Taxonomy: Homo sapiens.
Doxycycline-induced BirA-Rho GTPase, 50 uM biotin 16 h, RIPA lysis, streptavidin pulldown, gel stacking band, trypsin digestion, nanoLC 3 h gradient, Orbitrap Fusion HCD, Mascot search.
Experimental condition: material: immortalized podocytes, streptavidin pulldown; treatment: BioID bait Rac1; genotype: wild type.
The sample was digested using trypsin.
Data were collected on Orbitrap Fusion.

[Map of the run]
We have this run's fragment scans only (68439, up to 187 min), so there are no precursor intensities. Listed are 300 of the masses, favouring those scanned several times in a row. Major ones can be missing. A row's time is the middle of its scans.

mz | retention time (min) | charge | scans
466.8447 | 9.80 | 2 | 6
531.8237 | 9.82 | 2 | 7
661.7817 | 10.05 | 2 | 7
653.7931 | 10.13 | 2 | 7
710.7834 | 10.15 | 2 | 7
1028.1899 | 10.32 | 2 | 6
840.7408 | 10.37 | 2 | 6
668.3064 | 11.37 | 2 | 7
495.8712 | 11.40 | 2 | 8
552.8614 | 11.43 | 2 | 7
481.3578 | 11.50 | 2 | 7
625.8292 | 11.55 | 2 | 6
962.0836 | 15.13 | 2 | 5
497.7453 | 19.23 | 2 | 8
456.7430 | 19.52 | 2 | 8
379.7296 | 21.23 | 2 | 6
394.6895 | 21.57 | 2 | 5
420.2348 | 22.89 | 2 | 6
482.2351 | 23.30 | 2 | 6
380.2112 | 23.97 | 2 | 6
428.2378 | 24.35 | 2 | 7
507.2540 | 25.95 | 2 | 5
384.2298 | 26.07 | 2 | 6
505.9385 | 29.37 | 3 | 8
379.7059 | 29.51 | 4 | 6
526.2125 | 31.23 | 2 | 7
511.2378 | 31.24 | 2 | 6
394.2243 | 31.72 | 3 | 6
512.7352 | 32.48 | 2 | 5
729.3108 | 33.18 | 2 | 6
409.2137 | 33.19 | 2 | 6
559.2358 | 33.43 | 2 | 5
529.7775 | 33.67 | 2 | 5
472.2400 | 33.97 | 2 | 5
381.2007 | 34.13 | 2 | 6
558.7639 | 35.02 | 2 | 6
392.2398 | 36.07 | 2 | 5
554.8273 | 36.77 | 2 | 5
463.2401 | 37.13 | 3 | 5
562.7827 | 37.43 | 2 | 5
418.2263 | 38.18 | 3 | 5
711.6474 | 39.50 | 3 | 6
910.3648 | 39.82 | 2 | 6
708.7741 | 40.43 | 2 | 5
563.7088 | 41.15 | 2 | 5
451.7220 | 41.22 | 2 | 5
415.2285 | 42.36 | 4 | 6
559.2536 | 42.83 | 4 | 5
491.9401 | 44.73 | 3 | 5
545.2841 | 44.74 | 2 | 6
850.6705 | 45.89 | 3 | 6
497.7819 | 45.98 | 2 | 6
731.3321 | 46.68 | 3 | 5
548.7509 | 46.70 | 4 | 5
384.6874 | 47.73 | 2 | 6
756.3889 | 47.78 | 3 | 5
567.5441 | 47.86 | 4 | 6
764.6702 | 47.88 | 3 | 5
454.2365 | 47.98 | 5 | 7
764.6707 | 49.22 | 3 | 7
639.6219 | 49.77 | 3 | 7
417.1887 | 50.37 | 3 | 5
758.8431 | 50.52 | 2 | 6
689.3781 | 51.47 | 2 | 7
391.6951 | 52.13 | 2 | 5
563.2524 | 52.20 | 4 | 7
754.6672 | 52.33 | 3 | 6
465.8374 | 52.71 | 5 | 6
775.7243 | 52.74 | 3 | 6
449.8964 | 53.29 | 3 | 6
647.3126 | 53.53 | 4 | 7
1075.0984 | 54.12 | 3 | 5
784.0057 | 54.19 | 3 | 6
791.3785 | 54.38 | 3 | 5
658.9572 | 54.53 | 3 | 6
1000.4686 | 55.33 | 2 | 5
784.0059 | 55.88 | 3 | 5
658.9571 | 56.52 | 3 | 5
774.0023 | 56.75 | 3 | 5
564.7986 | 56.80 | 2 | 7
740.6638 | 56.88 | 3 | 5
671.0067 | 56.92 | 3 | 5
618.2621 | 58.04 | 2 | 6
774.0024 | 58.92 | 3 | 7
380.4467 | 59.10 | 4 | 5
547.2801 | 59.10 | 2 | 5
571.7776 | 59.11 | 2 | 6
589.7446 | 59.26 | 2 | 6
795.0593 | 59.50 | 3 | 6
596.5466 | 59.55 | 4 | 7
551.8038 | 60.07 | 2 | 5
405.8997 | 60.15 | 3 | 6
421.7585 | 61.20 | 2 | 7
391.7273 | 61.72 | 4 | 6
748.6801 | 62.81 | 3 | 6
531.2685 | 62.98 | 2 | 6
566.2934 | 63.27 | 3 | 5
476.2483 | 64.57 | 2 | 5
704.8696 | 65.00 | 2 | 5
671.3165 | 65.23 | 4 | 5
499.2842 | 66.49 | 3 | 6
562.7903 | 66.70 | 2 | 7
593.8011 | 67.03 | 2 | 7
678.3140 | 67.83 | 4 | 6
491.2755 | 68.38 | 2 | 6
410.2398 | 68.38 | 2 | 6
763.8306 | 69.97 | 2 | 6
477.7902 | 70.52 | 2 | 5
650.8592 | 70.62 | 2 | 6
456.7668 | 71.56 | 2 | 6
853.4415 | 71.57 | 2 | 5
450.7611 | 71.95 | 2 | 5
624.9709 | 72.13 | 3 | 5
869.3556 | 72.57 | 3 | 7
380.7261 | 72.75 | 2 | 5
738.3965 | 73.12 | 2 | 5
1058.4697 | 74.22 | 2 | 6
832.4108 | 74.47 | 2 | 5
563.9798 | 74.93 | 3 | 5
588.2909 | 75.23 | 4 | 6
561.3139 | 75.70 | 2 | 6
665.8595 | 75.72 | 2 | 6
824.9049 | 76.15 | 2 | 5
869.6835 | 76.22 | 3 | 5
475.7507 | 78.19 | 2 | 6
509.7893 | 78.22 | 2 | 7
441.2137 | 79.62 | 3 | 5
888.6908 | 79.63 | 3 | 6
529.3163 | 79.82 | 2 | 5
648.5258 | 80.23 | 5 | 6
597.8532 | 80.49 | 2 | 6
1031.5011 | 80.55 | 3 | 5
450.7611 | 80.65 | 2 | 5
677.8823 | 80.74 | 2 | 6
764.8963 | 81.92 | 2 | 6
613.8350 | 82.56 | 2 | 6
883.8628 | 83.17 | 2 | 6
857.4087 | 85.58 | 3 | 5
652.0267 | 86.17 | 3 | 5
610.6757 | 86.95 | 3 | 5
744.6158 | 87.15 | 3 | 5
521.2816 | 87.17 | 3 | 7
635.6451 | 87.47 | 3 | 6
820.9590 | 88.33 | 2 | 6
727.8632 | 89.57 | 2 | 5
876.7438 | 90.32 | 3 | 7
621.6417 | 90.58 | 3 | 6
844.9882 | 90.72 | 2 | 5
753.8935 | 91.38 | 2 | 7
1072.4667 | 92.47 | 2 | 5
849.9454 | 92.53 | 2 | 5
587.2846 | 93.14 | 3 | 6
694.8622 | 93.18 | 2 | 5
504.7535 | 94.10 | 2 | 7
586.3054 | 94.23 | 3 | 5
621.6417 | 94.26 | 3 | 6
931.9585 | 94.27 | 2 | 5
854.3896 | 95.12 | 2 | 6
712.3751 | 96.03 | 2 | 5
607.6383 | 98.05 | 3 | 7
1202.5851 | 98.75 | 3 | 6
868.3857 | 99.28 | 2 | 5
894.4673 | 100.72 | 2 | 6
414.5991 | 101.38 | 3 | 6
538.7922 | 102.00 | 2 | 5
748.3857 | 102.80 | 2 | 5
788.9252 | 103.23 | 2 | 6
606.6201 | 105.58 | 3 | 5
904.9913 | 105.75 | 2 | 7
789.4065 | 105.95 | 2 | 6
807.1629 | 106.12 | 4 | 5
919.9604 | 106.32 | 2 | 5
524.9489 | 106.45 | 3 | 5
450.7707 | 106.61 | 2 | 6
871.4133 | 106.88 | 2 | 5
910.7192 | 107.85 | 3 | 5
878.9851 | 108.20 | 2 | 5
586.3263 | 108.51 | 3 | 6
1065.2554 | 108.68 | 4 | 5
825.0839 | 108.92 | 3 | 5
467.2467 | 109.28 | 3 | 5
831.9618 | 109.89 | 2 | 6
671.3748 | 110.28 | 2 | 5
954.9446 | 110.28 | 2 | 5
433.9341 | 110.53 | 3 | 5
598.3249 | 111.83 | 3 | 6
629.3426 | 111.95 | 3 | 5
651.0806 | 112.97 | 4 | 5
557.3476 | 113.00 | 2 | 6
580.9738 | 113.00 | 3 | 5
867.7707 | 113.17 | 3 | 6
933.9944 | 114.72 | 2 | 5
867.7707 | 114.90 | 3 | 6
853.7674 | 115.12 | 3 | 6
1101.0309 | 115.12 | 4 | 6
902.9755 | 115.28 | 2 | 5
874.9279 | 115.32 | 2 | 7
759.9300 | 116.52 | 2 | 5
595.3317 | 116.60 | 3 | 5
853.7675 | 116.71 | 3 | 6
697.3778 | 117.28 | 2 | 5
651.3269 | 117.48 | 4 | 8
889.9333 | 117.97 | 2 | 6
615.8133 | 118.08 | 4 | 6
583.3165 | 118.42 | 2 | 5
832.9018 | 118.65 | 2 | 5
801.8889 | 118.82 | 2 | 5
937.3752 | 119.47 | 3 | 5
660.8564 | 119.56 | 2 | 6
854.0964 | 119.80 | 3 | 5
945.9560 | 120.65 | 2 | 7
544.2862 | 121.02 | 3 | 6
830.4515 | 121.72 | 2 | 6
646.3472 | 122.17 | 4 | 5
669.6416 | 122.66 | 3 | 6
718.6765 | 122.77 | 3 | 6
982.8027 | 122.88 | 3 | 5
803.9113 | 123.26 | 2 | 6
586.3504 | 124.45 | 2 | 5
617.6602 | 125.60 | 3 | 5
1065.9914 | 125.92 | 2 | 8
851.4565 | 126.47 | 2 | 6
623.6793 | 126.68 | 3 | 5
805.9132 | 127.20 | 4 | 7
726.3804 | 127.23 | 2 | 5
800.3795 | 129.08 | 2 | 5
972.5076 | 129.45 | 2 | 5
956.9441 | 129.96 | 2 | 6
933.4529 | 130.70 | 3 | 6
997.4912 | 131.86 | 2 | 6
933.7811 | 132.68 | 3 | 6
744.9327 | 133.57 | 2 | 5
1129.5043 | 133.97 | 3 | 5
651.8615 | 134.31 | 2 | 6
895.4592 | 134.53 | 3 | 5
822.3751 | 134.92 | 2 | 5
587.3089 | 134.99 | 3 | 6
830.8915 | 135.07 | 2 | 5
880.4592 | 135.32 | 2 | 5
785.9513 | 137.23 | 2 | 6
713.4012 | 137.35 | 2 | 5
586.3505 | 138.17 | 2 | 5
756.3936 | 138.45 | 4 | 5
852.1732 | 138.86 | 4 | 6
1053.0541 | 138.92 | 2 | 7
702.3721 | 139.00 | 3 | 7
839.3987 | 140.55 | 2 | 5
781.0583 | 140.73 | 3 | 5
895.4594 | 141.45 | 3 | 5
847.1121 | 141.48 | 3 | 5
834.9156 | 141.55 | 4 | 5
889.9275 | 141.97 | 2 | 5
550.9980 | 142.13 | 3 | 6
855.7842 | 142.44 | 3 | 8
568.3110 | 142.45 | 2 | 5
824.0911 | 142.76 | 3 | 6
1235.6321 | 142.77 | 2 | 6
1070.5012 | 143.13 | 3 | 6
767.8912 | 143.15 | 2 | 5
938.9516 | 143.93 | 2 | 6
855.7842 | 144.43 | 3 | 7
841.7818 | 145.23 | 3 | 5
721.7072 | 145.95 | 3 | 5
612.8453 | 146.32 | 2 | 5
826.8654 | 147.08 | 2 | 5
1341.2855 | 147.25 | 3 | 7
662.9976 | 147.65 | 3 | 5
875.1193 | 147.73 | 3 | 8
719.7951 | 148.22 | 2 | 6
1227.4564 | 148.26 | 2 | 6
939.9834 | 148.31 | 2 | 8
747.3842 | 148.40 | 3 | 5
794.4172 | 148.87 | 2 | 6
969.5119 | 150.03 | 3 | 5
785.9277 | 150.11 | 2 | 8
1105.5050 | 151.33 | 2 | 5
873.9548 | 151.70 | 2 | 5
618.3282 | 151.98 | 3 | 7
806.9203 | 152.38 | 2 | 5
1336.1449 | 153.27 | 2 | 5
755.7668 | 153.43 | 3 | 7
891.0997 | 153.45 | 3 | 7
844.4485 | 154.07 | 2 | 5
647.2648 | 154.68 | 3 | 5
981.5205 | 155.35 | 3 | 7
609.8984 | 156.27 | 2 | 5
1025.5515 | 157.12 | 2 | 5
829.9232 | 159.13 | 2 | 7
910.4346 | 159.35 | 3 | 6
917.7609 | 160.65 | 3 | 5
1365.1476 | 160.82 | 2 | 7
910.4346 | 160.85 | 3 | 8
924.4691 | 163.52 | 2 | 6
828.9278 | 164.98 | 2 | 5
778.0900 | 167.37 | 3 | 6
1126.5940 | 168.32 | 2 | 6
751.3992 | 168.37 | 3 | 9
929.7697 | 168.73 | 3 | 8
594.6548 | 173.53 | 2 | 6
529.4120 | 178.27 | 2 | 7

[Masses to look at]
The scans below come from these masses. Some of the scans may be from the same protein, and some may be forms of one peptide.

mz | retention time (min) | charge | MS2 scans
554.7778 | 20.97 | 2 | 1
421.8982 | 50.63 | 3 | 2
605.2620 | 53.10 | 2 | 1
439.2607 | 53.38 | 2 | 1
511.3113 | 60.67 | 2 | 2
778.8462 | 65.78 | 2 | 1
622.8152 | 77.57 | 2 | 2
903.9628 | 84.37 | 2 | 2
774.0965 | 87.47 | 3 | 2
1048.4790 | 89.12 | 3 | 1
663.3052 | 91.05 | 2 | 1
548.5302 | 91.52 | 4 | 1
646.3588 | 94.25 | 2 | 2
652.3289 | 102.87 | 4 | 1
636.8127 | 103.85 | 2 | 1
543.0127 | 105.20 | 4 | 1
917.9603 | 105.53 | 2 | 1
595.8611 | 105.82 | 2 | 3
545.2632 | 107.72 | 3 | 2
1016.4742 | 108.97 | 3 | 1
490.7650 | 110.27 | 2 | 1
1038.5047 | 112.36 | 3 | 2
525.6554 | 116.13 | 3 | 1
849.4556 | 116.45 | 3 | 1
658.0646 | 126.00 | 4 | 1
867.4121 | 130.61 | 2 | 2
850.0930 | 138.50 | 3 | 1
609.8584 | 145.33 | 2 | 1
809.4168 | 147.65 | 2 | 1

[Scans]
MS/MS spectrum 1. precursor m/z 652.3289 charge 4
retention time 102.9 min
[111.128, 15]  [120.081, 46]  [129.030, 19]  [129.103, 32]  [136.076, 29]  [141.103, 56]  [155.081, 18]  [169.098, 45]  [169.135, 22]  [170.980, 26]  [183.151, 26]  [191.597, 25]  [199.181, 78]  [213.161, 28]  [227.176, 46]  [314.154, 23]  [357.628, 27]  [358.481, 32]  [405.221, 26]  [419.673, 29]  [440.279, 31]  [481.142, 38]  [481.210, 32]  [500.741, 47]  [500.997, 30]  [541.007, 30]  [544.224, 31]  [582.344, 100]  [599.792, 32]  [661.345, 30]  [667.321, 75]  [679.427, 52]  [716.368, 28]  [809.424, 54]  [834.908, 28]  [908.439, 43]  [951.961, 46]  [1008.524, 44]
Assignment: no reliable match

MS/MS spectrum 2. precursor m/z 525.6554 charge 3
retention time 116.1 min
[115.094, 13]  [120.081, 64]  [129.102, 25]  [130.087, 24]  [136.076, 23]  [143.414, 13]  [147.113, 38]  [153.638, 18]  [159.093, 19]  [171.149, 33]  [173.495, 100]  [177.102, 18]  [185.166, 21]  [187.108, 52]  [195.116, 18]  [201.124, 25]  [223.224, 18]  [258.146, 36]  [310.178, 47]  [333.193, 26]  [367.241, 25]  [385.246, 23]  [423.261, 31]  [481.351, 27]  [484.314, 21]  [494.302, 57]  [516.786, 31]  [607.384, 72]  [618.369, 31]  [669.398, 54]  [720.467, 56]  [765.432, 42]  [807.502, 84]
Assignment: VVK[Carboxymethyl]VANVSLLALYK (70%)
Protein: Small ribosomal subunit protein uS12 (RPS23, P62266), if the peptide is right
Identified fragments: y1-H2O+ 129.102; y1-NH3+ 130.087; immonium Y 136.076; y1+ 147.113; a2+ 171.149; VS internal 187.108; SL internal 201.124; y2+ 310.178; b3+ 385.246; y3+ 423.261; b4+ 484.314; y4+ 494.302; y5+ 607.384; b6+ 669.398; y6+ 720.467; y7+ 807.502

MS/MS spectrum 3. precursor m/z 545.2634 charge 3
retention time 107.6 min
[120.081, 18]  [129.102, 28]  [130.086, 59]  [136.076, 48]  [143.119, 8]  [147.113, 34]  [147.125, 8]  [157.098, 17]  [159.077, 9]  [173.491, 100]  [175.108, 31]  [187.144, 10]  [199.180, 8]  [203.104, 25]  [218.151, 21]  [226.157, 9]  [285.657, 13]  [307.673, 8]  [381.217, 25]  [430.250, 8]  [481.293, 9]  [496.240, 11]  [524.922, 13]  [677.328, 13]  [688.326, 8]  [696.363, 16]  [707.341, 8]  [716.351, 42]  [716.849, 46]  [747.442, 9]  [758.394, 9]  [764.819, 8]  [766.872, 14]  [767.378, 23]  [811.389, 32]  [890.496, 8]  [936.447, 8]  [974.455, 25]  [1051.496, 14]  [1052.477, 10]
Assignment: unknown

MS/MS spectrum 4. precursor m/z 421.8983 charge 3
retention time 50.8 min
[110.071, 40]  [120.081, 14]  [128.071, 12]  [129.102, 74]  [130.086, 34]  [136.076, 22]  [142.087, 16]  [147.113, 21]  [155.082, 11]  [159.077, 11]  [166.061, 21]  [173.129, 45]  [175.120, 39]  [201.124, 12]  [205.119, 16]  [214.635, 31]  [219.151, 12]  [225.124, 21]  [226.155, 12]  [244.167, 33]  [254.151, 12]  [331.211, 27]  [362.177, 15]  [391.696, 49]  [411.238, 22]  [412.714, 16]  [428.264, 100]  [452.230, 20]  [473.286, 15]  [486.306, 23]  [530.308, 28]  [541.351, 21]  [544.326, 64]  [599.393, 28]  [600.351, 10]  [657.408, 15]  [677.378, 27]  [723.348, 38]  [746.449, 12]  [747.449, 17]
Assignment: no peptide assigned

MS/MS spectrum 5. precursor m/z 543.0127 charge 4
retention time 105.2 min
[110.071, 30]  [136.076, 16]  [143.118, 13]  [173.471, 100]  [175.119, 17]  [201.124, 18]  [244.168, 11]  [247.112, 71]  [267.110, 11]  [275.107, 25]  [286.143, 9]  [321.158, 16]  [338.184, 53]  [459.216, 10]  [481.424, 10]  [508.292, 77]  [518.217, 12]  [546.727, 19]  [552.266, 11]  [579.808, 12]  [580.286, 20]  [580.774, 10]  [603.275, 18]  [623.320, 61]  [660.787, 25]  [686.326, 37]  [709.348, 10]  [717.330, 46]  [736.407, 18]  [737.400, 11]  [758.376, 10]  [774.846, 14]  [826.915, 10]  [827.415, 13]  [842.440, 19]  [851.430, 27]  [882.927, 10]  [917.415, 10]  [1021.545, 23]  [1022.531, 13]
Assignment: LC[Carboxymethyl]IEHVEEHGLDIDGIYR (99%)
Protein: Rho GTPase-activating protein 12 (ARHGAP12, Q8IWW6)
Identified fragments: immonium H 110.071; immonium Y 136.076; y1+ 175.119; a2+ 247.112; EH internal 267.110; b2+ 275.107; GLD internal 286.143; y2-NH3+ 321.158; y2+ 338.184; y4+ 508.292; y10++ 579.808; b10++ 603.275; y5+ 623.320; b12++ 717.330; y6+ 736.407; y13++ 758.376; y14++ 826.915; y14++ isotope 827.415; y7+ 851.430; y15-NH3++ 882.927; y9+ 1021.545

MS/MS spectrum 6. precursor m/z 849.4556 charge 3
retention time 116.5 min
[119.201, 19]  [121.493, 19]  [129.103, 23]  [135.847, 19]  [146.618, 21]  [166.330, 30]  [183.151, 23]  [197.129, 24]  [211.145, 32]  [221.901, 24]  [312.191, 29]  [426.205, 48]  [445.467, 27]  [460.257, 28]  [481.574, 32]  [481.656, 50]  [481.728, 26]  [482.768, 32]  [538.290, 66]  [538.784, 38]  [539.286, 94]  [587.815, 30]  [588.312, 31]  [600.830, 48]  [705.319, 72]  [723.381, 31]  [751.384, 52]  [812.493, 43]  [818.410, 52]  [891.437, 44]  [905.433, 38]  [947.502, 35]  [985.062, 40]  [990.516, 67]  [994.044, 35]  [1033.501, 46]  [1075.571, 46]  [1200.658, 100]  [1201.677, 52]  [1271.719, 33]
Assignment: LPEGK[Biotin]PVQVATPIVASSEAVAEK (35%)
Protein: Rab11 family-interacting protein 5 (RAB11FIP5, Q9BXF6), if the peptide is right
Identified fragments: y1-H2O+ 129.103; a2+ 183.151; b2+ 211.145; a3+ 312.191; b8++ 538.290; b9++ 587.815; b9++ isotope 588.312; y12++ 600.830; b5+ 751.384; y9+ 891.437; b7+ 947.502; y10+ 990.516; b8+ 1075.571; y12+ 1200.658

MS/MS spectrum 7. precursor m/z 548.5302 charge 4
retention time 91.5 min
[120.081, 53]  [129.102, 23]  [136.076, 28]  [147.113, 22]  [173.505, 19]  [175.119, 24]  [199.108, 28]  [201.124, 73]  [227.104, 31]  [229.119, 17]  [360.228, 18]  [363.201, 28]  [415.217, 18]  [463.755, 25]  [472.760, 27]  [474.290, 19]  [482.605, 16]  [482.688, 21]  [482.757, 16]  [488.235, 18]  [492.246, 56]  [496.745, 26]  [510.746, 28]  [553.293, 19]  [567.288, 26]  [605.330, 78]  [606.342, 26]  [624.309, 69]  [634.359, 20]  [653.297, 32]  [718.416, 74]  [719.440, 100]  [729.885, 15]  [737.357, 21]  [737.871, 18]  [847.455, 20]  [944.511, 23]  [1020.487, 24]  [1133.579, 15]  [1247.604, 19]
Assignment: RKGEESEGFLNPELLETSR (99%)
Protein: E3 ubiquitin-protein ligase RBBP6 (RBBP6, Q7Z6E9)
Identified fragments: immonium F 120.081; y1+ 175.119; PE-CO internal 199.108; PE internal 227.104; y3+ 363.201; y8-H2O++ 463.755; y8++ 472.760; y4+ 492.246; b9++ 510.746; b10++ 567.288; y5+ 605.330; b11++ 624.309; y6+ 718.416; b13++ 737.357; y7+ 847.455; y8+ 944.511; b9+ 1020.487; b10+ 1133.579; b11+ 1247.604

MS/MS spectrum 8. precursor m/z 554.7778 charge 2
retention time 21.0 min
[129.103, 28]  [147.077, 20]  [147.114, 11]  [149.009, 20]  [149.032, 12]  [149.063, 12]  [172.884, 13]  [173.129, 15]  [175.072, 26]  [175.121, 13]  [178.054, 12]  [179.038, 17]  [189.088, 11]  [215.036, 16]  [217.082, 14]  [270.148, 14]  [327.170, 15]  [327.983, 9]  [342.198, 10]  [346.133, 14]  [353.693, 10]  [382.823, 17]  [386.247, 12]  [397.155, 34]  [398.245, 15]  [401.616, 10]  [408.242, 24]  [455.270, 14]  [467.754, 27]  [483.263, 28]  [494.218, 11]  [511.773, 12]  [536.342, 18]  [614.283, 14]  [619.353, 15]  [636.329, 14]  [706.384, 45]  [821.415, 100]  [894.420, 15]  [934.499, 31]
Assignment: SSIDSSEQKK (99%)
Protein: Rho GTPase-activating protein 12 (ARHGAP12, Q8IWW6)
Identified fragments: a2+ 147.077; y1+ 147.114; b2+ 175.072; b3-H2O+ 270.148; y6++ 353.693; y3-NH3+ 386.247; y8++ 467.754; y5+ 619.353; y6+ 706.384; y7+ 821.415; y8+ 934.499

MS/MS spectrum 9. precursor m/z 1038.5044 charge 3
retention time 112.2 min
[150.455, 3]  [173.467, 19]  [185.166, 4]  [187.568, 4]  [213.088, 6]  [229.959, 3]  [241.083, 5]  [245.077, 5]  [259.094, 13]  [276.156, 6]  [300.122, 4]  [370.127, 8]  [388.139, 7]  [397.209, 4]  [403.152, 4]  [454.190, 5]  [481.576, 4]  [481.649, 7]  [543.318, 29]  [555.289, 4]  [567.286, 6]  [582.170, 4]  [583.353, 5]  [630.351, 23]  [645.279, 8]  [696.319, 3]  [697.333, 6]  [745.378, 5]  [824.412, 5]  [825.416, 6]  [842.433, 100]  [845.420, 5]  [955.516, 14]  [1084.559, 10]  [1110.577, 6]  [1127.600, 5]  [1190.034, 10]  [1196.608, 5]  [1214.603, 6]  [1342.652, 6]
Assignment: VLSSTINNQAVETDEGIEEEIPDSPGIEK (90%)
Protein: Rho GTPase-activating protein 12 (ARHGAP12, Q8IWW6)
Identified fragments: a2+ 185.166; PD internal 213.088; EE-H2O internal 241.083; DE internal 245.077; EE internal 259.094; y2+ 276.156; PDS internal 300.122; EEE-H2O internal 370.127; EEE internal 388.139; PGIE internal 397.209; y5+ 543.318; b6-H2O+ 583.353; y6+ 630.351; y7+ 745.378; y8+ 842.433; y9+ 955.516; y10+ 1084.559; b11-NH3+ 1110.577; y12+ 1342.652

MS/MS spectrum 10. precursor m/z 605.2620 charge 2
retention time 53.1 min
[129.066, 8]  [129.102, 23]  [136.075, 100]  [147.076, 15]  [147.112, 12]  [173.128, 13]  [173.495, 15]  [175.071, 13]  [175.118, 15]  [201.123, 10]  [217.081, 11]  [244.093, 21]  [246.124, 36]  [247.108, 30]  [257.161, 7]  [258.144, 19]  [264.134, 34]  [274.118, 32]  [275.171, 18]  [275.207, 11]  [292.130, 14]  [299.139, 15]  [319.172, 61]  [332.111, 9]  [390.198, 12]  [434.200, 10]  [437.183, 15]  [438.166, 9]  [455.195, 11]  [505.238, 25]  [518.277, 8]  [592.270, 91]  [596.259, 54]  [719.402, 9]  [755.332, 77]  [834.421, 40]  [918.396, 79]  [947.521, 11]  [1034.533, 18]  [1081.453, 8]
Assignment: QYYYSADGSR (99%)
Protein: Rho GTPase-activating protein 12 (ARHGAP12, Q8IWW6)
Identified fragments: immonium Y 136.075; y1+ 175.118; ADG internal 244.093; a2+ 264.134; b2-H2O+ 274.118; b2+ 292.130; y3+ 319.172; y4+ 434.200; b3-H2O+ 437.183; b3-NH3+ 438.166; b3+ 455.195; y5+ 505.238; y6+ 592.270; parent-H2O++ 596.259; y7+ 755.332; y8+ 918.396; y9+ 1081.453

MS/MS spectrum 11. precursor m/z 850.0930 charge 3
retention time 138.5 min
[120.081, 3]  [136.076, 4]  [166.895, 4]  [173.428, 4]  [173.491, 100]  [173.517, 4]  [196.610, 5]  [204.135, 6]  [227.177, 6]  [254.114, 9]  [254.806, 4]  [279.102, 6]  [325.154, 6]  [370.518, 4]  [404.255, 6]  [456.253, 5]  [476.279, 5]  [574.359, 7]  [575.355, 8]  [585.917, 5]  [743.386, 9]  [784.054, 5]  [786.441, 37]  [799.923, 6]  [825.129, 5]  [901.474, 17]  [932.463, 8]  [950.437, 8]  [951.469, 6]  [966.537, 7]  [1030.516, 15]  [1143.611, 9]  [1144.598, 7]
Assignment: YDLESASAILPSSAIEDPDLGSLGK (90%)
Protein: Rab11 family-interacting protein 5 (RAB11FIP5, Q9BXF6)
Identified fragments: immonium Y 136.076; y2+ 204.135; b2+ 279.102; y4+ 404.255; PSSAI internal 456.253; y6+ 574.359; y15++ 743.386; y8+ 786.441; y16++ 799.923; y9+ 901.474; b9-H2O+ 932.463; b9+ 950.437; y10+ 1030.516; y11+ 1143.611

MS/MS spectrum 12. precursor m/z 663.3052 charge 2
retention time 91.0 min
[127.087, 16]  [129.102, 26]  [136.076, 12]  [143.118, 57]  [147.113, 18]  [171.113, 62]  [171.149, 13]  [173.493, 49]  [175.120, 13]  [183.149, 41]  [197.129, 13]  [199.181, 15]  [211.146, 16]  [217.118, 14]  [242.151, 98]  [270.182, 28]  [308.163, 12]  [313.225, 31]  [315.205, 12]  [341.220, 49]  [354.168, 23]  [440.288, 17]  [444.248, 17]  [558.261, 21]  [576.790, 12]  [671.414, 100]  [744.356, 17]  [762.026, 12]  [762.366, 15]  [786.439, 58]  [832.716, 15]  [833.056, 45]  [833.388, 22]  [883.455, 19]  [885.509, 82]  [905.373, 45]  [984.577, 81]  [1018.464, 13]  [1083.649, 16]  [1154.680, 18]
Assignment: [Gln->pyro-Glu]-QVPIC[Carboxymethyl]GDQPEAK (90%)
Protein: Metalloreductase STEAP3 (STEAP3, Q658P3)
Identified fragments: y1-H2O+ 129.102; y1+ 147.113; b3+ 308.163; y4+ 444.248; y10++ 558.261; y7+ 744.356; y8+ 905.373; y9+ 1018.464

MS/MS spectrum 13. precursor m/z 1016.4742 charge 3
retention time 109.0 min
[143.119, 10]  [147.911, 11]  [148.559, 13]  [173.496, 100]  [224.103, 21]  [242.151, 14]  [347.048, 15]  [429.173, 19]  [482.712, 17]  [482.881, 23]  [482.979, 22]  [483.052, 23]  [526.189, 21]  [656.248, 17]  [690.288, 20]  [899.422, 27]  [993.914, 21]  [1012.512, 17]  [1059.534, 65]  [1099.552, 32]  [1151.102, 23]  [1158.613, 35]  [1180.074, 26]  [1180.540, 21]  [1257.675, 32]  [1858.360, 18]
Assignment: DANQNFGPSYNQGQTVNLSLDLTHNN[Deamidated]GK (45%) or DANQNFGPSYNQGQTVNLSLDLTHN[Deamidated]NGK (10%)
Positional isomers that this scan does not fully resolve.
Protein: Rho GTPase-activating protein 12 (ARHGAP12, Q8IWW6), if the peptide is right
Identified fragments (best match): b4+ 429.173; b5-NH3+ 526.189; b6+ 690.288; y8+ 899.422; y9+ 1012.512; y10+ 1099.552

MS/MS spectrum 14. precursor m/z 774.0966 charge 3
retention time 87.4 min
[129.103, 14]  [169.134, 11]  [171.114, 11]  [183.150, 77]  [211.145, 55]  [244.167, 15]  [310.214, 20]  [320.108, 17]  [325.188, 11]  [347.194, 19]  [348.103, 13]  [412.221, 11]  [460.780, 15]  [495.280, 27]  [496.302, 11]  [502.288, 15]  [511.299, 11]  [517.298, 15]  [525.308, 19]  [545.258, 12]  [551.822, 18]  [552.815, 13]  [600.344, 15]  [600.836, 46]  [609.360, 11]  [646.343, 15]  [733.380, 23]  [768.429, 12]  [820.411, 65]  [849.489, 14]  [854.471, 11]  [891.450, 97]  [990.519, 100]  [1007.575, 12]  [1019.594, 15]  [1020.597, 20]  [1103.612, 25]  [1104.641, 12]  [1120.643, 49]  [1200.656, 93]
Assignment: LPEGKPVQVATPIVASSEAVAEK (99%)
Protein: Rab11 family-interacting protein 5 (RAB11FIP5, Q9BXF6)
Identified fragments: y1-H2O+ 129.103; VA internal 171.114; a2+ 183.150; b2+ 211.145; PIV internal 310.214; PVQ internal 325.188; y3+ 347.194; PEGK internal 412.221; y5+ 517.298; b5+ 525.308; b11-H2O++ 551.822; b12-H2O++ 600.344; y12++ 600.836; b12++ 609.360; y6+ 646.343; y7+ 733.380; parent-NH3+++ 768.429; y8+ 820.411; b8+ 849.489; y9+ 891.450; y10+ 990.519; b10+ 1019.594; b10+ isotope 1020.597; y11+ 1103.612; b11+ 1120.643; y12+ 1200.656

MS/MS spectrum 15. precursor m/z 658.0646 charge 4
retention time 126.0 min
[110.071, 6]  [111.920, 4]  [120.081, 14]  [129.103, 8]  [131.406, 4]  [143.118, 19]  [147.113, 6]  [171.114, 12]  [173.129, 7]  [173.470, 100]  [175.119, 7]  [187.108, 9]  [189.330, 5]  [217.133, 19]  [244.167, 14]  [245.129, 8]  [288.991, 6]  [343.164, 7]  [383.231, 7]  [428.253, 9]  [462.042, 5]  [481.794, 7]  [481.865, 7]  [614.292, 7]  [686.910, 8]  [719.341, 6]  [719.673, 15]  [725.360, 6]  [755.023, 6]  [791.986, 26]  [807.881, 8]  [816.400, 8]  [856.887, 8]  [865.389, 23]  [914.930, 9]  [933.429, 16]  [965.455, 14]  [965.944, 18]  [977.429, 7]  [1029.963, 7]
Assignment: GLDGIPFTVDATSQIHC[Carboxymethyl]IEDFHR (90%)
Protein: Thyroid receptor-interacting protein 6 (TRIP6, Q15654)
Identified fragments: immonium H 110.071; immonium F 120.081; a2+ 143.118; b2+ 171.114; y1+ 175.119; b4+ 343.164; y9++ 614.292; y13++ 807.881; y6+ 816.400; y14-NH3++ 856.887; y14++ 865.389; y15++ 914.930; y16++ 965.455; y7+ 977.429; y17-H2O++ 1029.963

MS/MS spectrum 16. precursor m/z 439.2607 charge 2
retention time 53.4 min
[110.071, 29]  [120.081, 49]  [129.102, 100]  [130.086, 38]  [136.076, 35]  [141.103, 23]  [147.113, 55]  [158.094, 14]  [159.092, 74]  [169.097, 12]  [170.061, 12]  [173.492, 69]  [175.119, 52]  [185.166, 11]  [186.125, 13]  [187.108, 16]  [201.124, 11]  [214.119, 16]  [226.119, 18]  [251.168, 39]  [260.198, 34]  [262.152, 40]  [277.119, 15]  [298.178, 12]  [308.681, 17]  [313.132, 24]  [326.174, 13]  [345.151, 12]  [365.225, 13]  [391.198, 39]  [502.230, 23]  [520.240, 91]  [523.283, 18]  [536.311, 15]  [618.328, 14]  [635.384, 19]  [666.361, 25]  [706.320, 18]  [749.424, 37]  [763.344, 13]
Assignment: KNVFELK (99%)
Protein: Rho GTPase-activating protein 12 (ARHGAP12, Q8IWW6)
Identified fragments: immonium F 120.081; y1-H2O+ 129.102; y1-NH3+ 130.086; y1+ 147.113; b2-NH3+ 226.119; y2+ 260.198; y4+ 536.311; b5+ 618.328; y5+ 635.384; y6+ 749.424

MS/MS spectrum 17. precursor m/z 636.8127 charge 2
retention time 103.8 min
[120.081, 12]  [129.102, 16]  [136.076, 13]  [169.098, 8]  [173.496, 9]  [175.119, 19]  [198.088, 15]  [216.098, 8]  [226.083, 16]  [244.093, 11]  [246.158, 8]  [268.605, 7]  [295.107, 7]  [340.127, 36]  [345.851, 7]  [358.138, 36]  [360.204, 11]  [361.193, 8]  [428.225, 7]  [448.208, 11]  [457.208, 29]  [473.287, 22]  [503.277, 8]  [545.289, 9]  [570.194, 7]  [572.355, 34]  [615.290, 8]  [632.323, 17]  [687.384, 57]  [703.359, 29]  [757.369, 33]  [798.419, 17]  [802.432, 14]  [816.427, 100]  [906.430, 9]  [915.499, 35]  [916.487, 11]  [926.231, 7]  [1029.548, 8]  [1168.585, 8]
Assignment: [Formyl]-NTNVEDVLNAR (90%)
Protein: Coiled-coil domain-containing protein 43 (CCDC43, Q96MW1)
Identified fragments: y1+ 175.119; a2+ 216.098; b2-H2O+ 226.083; b2+ 244.093; y2+ 246.158; b3-H2O+ 340.127; b3+ 358.138; y3+ 360.204; b4+ 457.208; y4+ 473.287; y5+ 572.355; y6+ 687.384; y7-H2O+ 798.419; y7+ 816.427; y8+ 915.499; y9+ 1029.548

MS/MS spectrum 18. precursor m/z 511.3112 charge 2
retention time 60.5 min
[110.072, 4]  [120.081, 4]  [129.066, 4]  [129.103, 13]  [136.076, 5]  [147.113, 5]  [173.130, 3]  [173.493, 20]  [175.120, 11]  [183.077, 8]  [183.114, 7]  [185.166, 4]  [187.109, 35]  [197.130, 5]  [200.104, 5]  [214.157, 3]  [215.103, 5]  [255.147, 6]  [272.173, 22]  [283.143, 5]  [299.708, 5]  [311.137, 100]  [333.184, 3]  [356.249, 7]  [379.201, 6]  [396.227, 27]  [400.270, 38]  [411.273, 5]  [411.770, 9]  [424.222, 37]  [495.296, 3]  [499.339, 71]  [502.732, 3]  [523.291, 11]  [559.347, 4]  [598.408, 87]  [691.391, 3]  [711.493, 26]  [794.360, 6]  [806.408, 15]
Assignment: [Gln->pyro-Glu]-QAQIVVKPR (99%)
Protein: Coiled-coil domain-containing protein 43 (CCDC43, Q96MW1)
Identified fragments: y1+ 175.120; b2+ 183.077; AQ internal 200.104; y2-NH3+ 255.147; y2+ 272.173; a3+ 283.143; y5++ 299.708; b3+ 311.137; y6++ 356.249; a4+ 396.227; y3+ 400.270; y7-NH3++ 411.770; b4+ 424.222; a5+ 495.296; y4+ 499.339; b5+ 523.291; y5+ 598.408; y6+ 711.493

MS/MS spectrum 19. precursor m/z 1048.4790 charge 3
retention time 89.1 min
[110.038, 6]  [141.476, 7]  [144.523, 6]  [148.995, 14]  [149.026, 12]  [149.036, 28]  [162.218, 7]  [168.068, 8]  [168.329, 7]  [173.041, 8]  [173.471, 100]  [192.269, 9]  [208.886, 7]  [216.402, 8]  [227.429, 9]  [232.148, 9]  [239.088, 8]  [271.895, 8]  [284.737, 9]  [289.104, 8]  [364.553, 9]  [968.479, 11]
Assignment: unknown

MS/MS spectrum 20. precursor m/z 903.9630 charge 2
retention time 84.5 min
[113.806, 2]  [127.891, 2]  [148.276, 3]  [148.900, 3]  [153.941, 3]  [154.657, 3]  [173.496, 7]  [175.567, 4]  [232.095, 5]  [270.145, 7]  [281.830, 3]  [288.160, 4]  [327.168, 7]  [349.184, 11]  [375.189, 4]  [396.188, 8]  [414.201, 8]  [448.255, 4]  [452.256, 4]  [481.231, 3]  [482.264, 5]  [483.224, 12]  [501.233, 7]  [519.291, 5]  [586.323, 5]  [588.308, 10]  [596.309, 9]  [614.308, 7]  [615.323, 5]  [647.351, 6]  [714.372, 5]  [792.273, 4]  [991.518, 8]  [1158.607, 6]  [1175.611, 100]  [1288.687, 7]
Assignment: SSISGSLPSSGSLQAVSSR (99%)
Protein: Rab11 family-interacting protein 5 (RAB11FIP5, Q9BXF6)
Identified fragments: SGS internal 232.095; b3-H2O+ 270.145; b3+ 288.160; y3+ 349.184; b4+ 375.189; b5-H2O+ 414.201; y4+ 448.255; b6-H2O+ 501.233; y5+ 519.291; y12++ 588.308; b7-H2O+ 614.308; y6+ 647.351; y10+ 991.518; y12+ 1175.611; y13+ 1288.687

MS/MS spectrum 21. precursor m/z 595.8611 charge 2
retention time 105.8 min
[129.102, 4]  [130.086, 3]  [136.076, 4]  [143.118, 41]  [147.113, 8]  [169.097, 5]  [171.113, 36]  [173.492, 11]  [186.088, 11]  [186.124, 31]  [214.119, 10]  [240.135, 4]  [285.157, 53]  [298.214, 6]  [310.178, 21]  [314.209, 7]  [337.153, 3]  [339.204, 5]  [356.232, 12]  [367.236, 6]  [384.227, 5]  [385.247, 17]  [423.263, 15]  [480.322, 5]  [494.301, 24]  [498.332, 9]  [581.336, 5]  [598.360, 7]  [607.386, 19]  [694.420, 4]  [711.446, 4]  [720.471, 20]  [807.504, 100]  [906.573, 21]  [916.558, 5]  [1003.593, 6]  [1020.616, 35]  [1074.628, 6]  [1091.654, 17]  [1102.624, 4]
Assignment: VANVSLLALYK (99%)
Protein: Small ribosomal subunit protein uS12 (RPS23, P62266)
Identified fragments: y1-H2O+ 129.102; y1-NH3+ 130.086; immonium Y 136.076; a2+ 143.118; y1+ 147.113; b2+ 171.113; AN internal 186.088; NV-CO internal 186.124; NV internal 214.119; b3+ 285.157; LLA internal 298.214; y2+ 310.178; SLL internal 314.209; a4+ 356.232; b4+ 384.227; SLLA internal 385.247; y3+ 423.263; y4+ 494.301; y5+ 607.386; y6+ 720.471; y7+ 807.504; y8+ 906.573; y9-NH3+ 1003.593; y9+ 1020.616; y10-NH3+ 1074.628; y10+ 1091.654

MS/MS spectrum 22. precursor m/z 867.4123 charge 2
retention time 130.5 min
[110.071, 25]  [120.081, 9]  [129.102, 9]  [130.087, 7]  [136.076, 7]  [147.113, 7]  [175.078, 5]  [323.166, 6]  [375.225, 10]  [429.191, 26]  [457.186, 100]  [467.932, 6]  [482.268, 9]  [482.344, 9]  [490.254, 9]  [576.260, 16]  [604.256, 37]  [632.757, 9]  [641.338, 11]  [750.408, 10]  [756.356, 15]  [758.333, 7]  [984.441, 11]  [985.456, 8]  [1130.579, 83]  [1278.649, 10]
Assignment: [Formyl]-SFGHFPGPEFLDVEK (75%) or S[Formyl]FGHFPGPEFLDVEK (10%)
Positional isomers that this scan does not fully resolve.
Protein: Rho GTPase-activating protein 12 (ARHGAP12, Q8IWW6)
Identified fragments (best match): immonium H 110.071; immonium F 120.081; y1-H2O+ 129.102; y1-NH3+ 130.087; y1+ 147.113; y3+ 375.225; a4+ 429.191; b4+ 457.186; y4+ 490.254; a5+ 576.260; b5+ 604.256; PGPEFL internal 641.338; y6+ 750.408; b7+ 758.333; b9+ 984.441; y10+ 1130.579

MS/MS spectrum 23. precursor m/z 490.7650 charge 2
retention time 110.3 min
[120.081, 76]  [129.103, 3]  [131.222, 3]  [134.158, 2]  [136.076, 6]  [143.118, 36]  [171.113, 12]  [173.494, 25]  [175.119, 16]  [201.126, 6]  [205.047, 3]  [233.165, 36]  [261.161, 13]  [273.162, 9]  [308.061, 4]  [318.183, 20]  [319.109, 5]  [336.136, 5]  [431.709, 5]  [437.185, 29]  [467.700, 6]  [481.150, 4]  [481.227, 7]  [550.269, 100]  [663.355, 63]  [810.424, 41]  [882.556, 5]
Assignment: GLFILTC[Carboxymethyl]R (99%)
Protein: Serine protease FAM111A (FAM111A, Q96PZ2)
Identified fragments: immonium F 120.081; a2+ 143.118; b2+ 171.113; y1+ 175.119; LF-CO internal 233.165; LF internal 261.161; b3+ 318.183; y2-NH3+ 319.109; y2+ 336.136; y3+ 437.185; y4+ 550.269; y5+ 663.355; y6+ 810.424

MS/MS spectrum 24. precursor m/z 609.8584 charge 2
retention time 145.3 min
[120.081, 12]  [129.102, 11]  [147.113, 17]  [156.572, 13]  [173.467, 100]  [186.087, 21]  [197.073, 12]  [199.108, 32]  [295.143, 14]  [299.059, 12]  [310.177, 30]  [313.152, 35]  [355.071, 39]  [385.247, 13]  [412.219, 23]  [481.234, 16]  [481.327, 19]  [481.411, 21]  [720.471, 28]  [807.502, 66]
Relative to scan 21, this peptide measures about 27.99 Da heavier. The peaks in common include scan 21's y1+, y2+, y6+ and y7+. Shifted by that mass: that scan's b2+ to 199.108, b3+ to 313.152, b4+ to 412.219.
Assignment: [Formyl]-VANVSLLALYK (90%)
Protein: Small ribosomal subunit protein uS12 (RPS23, P62266)
Identified fragments: y1-H2O+ 129.102; y1+ 147.113; AN internal 186.087; b2+ 199.108; b3-H2O+ 295.143; y2+ 310.177; b3+ 313.152; SLLA internal 385.247; b4+ 412.219; y6+ 720.471; y7+ 807.502

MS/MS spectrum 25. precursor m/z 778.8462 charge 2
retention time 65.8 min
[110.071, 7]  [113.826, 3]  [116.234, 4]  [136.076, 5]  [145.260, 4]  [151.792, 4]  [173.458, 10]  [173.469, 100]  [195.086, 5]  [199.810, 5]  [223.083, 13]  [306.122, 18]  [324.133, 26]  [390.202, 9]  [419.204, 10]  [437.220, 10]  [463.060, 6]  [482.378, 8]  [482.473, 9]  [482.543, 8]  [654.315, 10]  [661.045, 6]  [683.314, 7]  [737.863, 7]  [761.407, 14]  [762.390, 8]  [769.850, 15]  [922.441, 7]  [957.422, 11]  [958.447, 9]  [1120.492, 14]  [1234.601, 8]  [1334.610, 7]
Assignment: [Formyl]-GHTLYTSDYTNEK (85%)
Protein: Rho GTPase-activating protein 12 (ARHGAP12, Q8IWW6)
Identified fragments: immonium H 110.071; immonium Y 136.076; a2+ 195.086; b2+ 223.083; b3-H2O+ 306.122; b3+ 324.133; y3+ 390.202; b4-H2O+ 419.204; b4+ 437.220; y5+ 654.315; b6-H2O+ 683.314; parent-H2O++ 769.850; y8+ 957.422; y9+ 1120.492; y11+ 1334.610

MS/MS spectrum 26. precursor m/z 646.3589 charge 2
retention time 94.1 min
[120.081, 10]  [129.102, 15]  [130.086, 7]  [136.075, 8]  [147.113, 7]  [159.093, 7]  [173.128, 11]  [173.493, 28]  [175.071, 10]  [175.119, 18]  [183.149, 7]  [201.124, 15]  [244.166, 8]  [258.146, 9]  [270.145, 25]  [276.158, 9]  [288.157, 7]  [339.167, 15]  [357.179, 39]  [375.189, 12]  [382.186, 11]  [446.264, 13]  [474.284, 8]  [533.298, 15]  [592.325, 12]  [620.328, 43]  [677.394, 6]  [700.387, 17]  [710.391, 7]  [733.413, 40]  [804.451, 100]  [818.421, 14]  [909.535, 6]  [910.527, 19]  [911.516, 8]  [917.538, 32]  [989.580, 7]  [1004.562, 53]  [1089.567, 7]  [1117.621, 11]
Assignment: SSLSIALSSGLEK (99%)
Protein: Rab11 family-interacting protein 5 (RAB11FIP5, Q9BXF6)
Identified fragments: y1-H2O+ 129.102; y1-NH3+ 130.086; y1+ 147.113; SL-CO internal 173.128; b2+ 175.071; SL internal 201.124; y2-H2O+ 258.146; b3-H2O+ 270.145; y2+ 276.158; b3+ 288.157; b4-H2O+ 357.179; b4+ 375.189; y4+ 446.264; y5+ 533.298; y6+ 620.328; y7+ 733.413; y8+ 804.451; y9+ 917.538; y10+ 1004.562

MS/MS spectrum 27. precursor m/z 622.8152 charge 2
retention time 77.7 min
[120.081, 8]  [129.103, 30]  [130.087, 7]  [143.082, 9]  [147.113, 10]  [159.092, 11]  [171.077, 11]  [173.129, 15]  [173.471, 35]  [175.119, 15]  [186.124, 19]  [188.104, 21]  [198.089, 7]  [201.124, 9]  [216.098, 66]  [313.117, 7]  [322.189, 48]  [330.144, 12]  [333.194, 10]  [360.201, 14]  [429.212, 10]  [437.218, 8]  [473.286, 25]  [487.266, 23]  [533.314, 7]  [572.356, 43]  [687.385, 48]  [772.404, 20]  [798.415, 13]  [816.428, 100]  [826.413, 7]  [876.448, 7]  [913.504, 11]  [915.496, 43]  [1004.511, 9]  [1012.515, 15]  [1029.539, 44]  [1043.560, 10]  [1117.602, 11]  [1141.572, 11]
Relative to scan 17, this peptide measures about 27.99 Da lighter. Recurring here: that scan's y1+, y3+, y4+, y5+, y6+, y7+, y8+ and y9+. Moved by the same mass: that scan's b2+ to 216.098, b3+ to 330.144, b4+ to 429.212.
Assignment: NTNVEDVLNAR (99%)
Protein: Coiled-coil domain-containing protein 43 (CCDC43, Q96MW1)
Identified fragments: y1+ 175.119; a2+ 188.104; b2-H2O+ 198.089; b2+ 216.098; b3-NH3+ 313.117; b3+ 330.144; y3+ 360.201; b4+ 429.212; y4+ 473.286; y5+ 572.356; y6+ 687.385; y7-H2O+ 798.415; y7+ 816.428; y8+ 915.496; y9-NH3+ 1012.515; y9+ 1029.539

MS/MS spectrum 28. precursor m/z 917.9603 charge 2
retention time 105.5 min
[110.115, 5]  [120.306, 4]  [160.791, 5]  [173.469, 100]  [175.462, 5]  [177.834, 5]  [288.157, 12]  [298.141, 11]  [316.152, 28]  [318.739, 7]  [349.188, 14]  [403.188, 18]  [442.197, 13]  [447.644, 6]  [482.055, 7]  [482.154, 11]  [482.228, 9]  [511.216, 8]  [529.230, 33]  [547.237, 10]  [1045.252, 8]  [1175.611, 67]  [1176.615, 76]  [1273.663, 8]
Assignment: [Formyl]-SSISGSLPSSGSLQAVSSR (35%)
Protein: Rab11 family-interacting protein 5 (RAB11FIP5, Q9BXF6), if the peptide is right
Identified fragments: a3+ 288.157; b3-H2O+ 298.141; b3+ 316.152; y3+ 349.188; b4+ 403.188; b5-H2O+ 442.197; b6-H2O+ 529.230; b6+ 547.237; y12+ 1175.611; y12+ isotope 1176.615

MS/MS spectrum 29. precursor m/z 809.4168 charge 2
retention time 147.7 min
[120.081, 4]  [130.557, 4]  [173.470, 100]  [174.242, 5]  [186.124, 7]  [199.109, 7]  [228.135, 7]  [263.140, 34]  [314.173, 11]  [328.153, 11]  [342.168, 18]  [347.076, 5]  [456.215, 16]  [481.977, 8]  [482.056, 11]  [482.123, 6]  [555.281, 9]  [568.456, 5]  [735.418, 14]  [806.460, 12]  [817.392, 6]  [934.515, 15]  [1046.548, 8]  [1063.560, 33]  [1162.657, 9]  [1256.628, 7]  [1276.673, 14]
Assignment: [Formyl]-EAINVEQAFQTIAR (40%)
Protein: Ras-related protein Rab-7a (RAB7A, P51149), if the peptide is right
Identified fragments: immonium F 120.081; a3+ 314.173; b3+ 342.168; b4+ 456.215; b5+ 555.281; y6+ 735.418; y7+ 806.460; y8+ 934.515; y9+ 1063.560; y11+ 1276.673

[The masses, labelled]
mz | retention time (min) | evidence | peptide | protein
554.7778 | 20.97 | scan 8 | SSIDSSEQKK | ARHGAP12
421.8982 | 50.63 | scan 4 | not assigned | -
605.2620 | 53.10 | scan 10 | QYYYSADGSR | ARHGAP12
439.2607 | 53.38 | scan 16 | KNVFELK | ARHGAP12
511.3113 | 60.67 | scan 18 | [Gln->pyro-Glu]-QAQIVVKPR | CCDC43
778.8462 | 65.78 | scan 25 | [Formyl]-GHTLYTSDYTNEK | ARHGAP12
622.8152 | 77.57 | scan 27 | NTNVEDVLNAR | CCDC43
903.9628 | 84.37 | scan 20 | SSISGSLPSSGSLQAVSSR | RAB11FIP5
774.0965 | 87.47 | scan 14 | LPEGKPVQVATPIVASSEAVAEK | RAB11FIP5
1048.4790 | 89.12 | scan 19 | not assigned | -
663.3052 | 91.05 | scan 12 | [Gln->pyro-Glu]-QVPIC[Carboxymethyl]GDQPEAK | STEAP3
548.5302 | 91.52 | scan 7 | RKGEESEGFLNPELLETSR | RBBP6
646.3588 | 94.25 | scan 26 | SSLSIALSSGLEK | RAB11FIP5
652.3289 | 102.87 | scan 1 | not assigned | -
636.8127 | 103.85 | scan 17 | [Formyl]-NTNVEDVLNAR | CCDC43
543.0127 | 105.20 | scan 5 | LC[Carboxymethyl]IEHVEEHGLDIDGIYR | ARHGAP12
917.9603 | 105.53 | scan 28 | [Formyl]-SSISGSLPSSGSLQAVSSR (only a guess) | RAB11FIP5, if the peptide is right
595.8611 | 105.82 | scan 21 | VANVSLLALYK | RPS23
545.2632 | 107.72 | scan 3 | not assigned | -
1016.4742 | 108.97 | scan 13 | DANQNFGPSYNQGQTVNLSLDLTHNN[Deamidated]GK (only a guess) | ARHGAP12, if the peptide is right
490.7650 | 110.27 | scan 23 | GLFILTC[Carboxymethyl]R | FAM111A
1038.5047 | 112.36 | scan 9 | VLSSTINNQAVETDEGIEEEIPDSPGIEK | ARHGAP12
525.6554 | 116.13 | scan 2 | VVK[Carboxymethyl]VANVSLLALYK (uncertain) | RPS23, if the peptide is right
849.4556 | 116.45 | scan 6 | LPEGK[Biotin]PVQVATPIVASSEAVAEK (only a guess) | RAB11FIP5, if the peptide is right
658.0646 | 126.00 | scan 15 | GLDGIPFTVDATSQIHC[Carboxymethyl]IEDFHR | TRIP6
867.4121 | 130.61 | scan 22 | [Formyl]-SFGHFPGPEFLDVEK (site uncertain) | ARHGAP12
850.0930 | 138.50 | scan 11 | YDLESASAILPSSAIEDPDLGSLGK | RAB11FIP5
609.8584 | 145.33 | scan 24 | [Formyl]-VANVSLLALYK | RPS23
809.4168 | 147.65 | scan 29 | [Formyl]-EAINVEQAFQTIAR (only a guess) | RAB7A, if the peptide is right

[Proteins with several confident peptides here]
- Scans 5, 8, 9, 10, 16, 22 and 25: 7 peptides of Rho GTPase-activating protein 12 (ARHGAP12, Q8IWW6). These scans cover residues 176-190, 351-363, 374-383, 540-546, 569-597, 616-625 and 675-692 of its 846 residues. Scan 13 may belong here too.
- Scans 11, 14, 20 and 26: 4 peptides of Rab11 family-interacting protein 5 (RAB11FIP5, Q9BXF6). These scans cover residues 203-227, 356-374, 428-450 and 546-558 of its 653 residues. Scans 6 and 28 may belong here too.
- Scans 17, 18 and 27: 2 peptides of Coiled-coil domain-containing protein 43 (CCDC43, Q96MW1). These scans cover residues 110-118 and 167-177 of its 224 residues.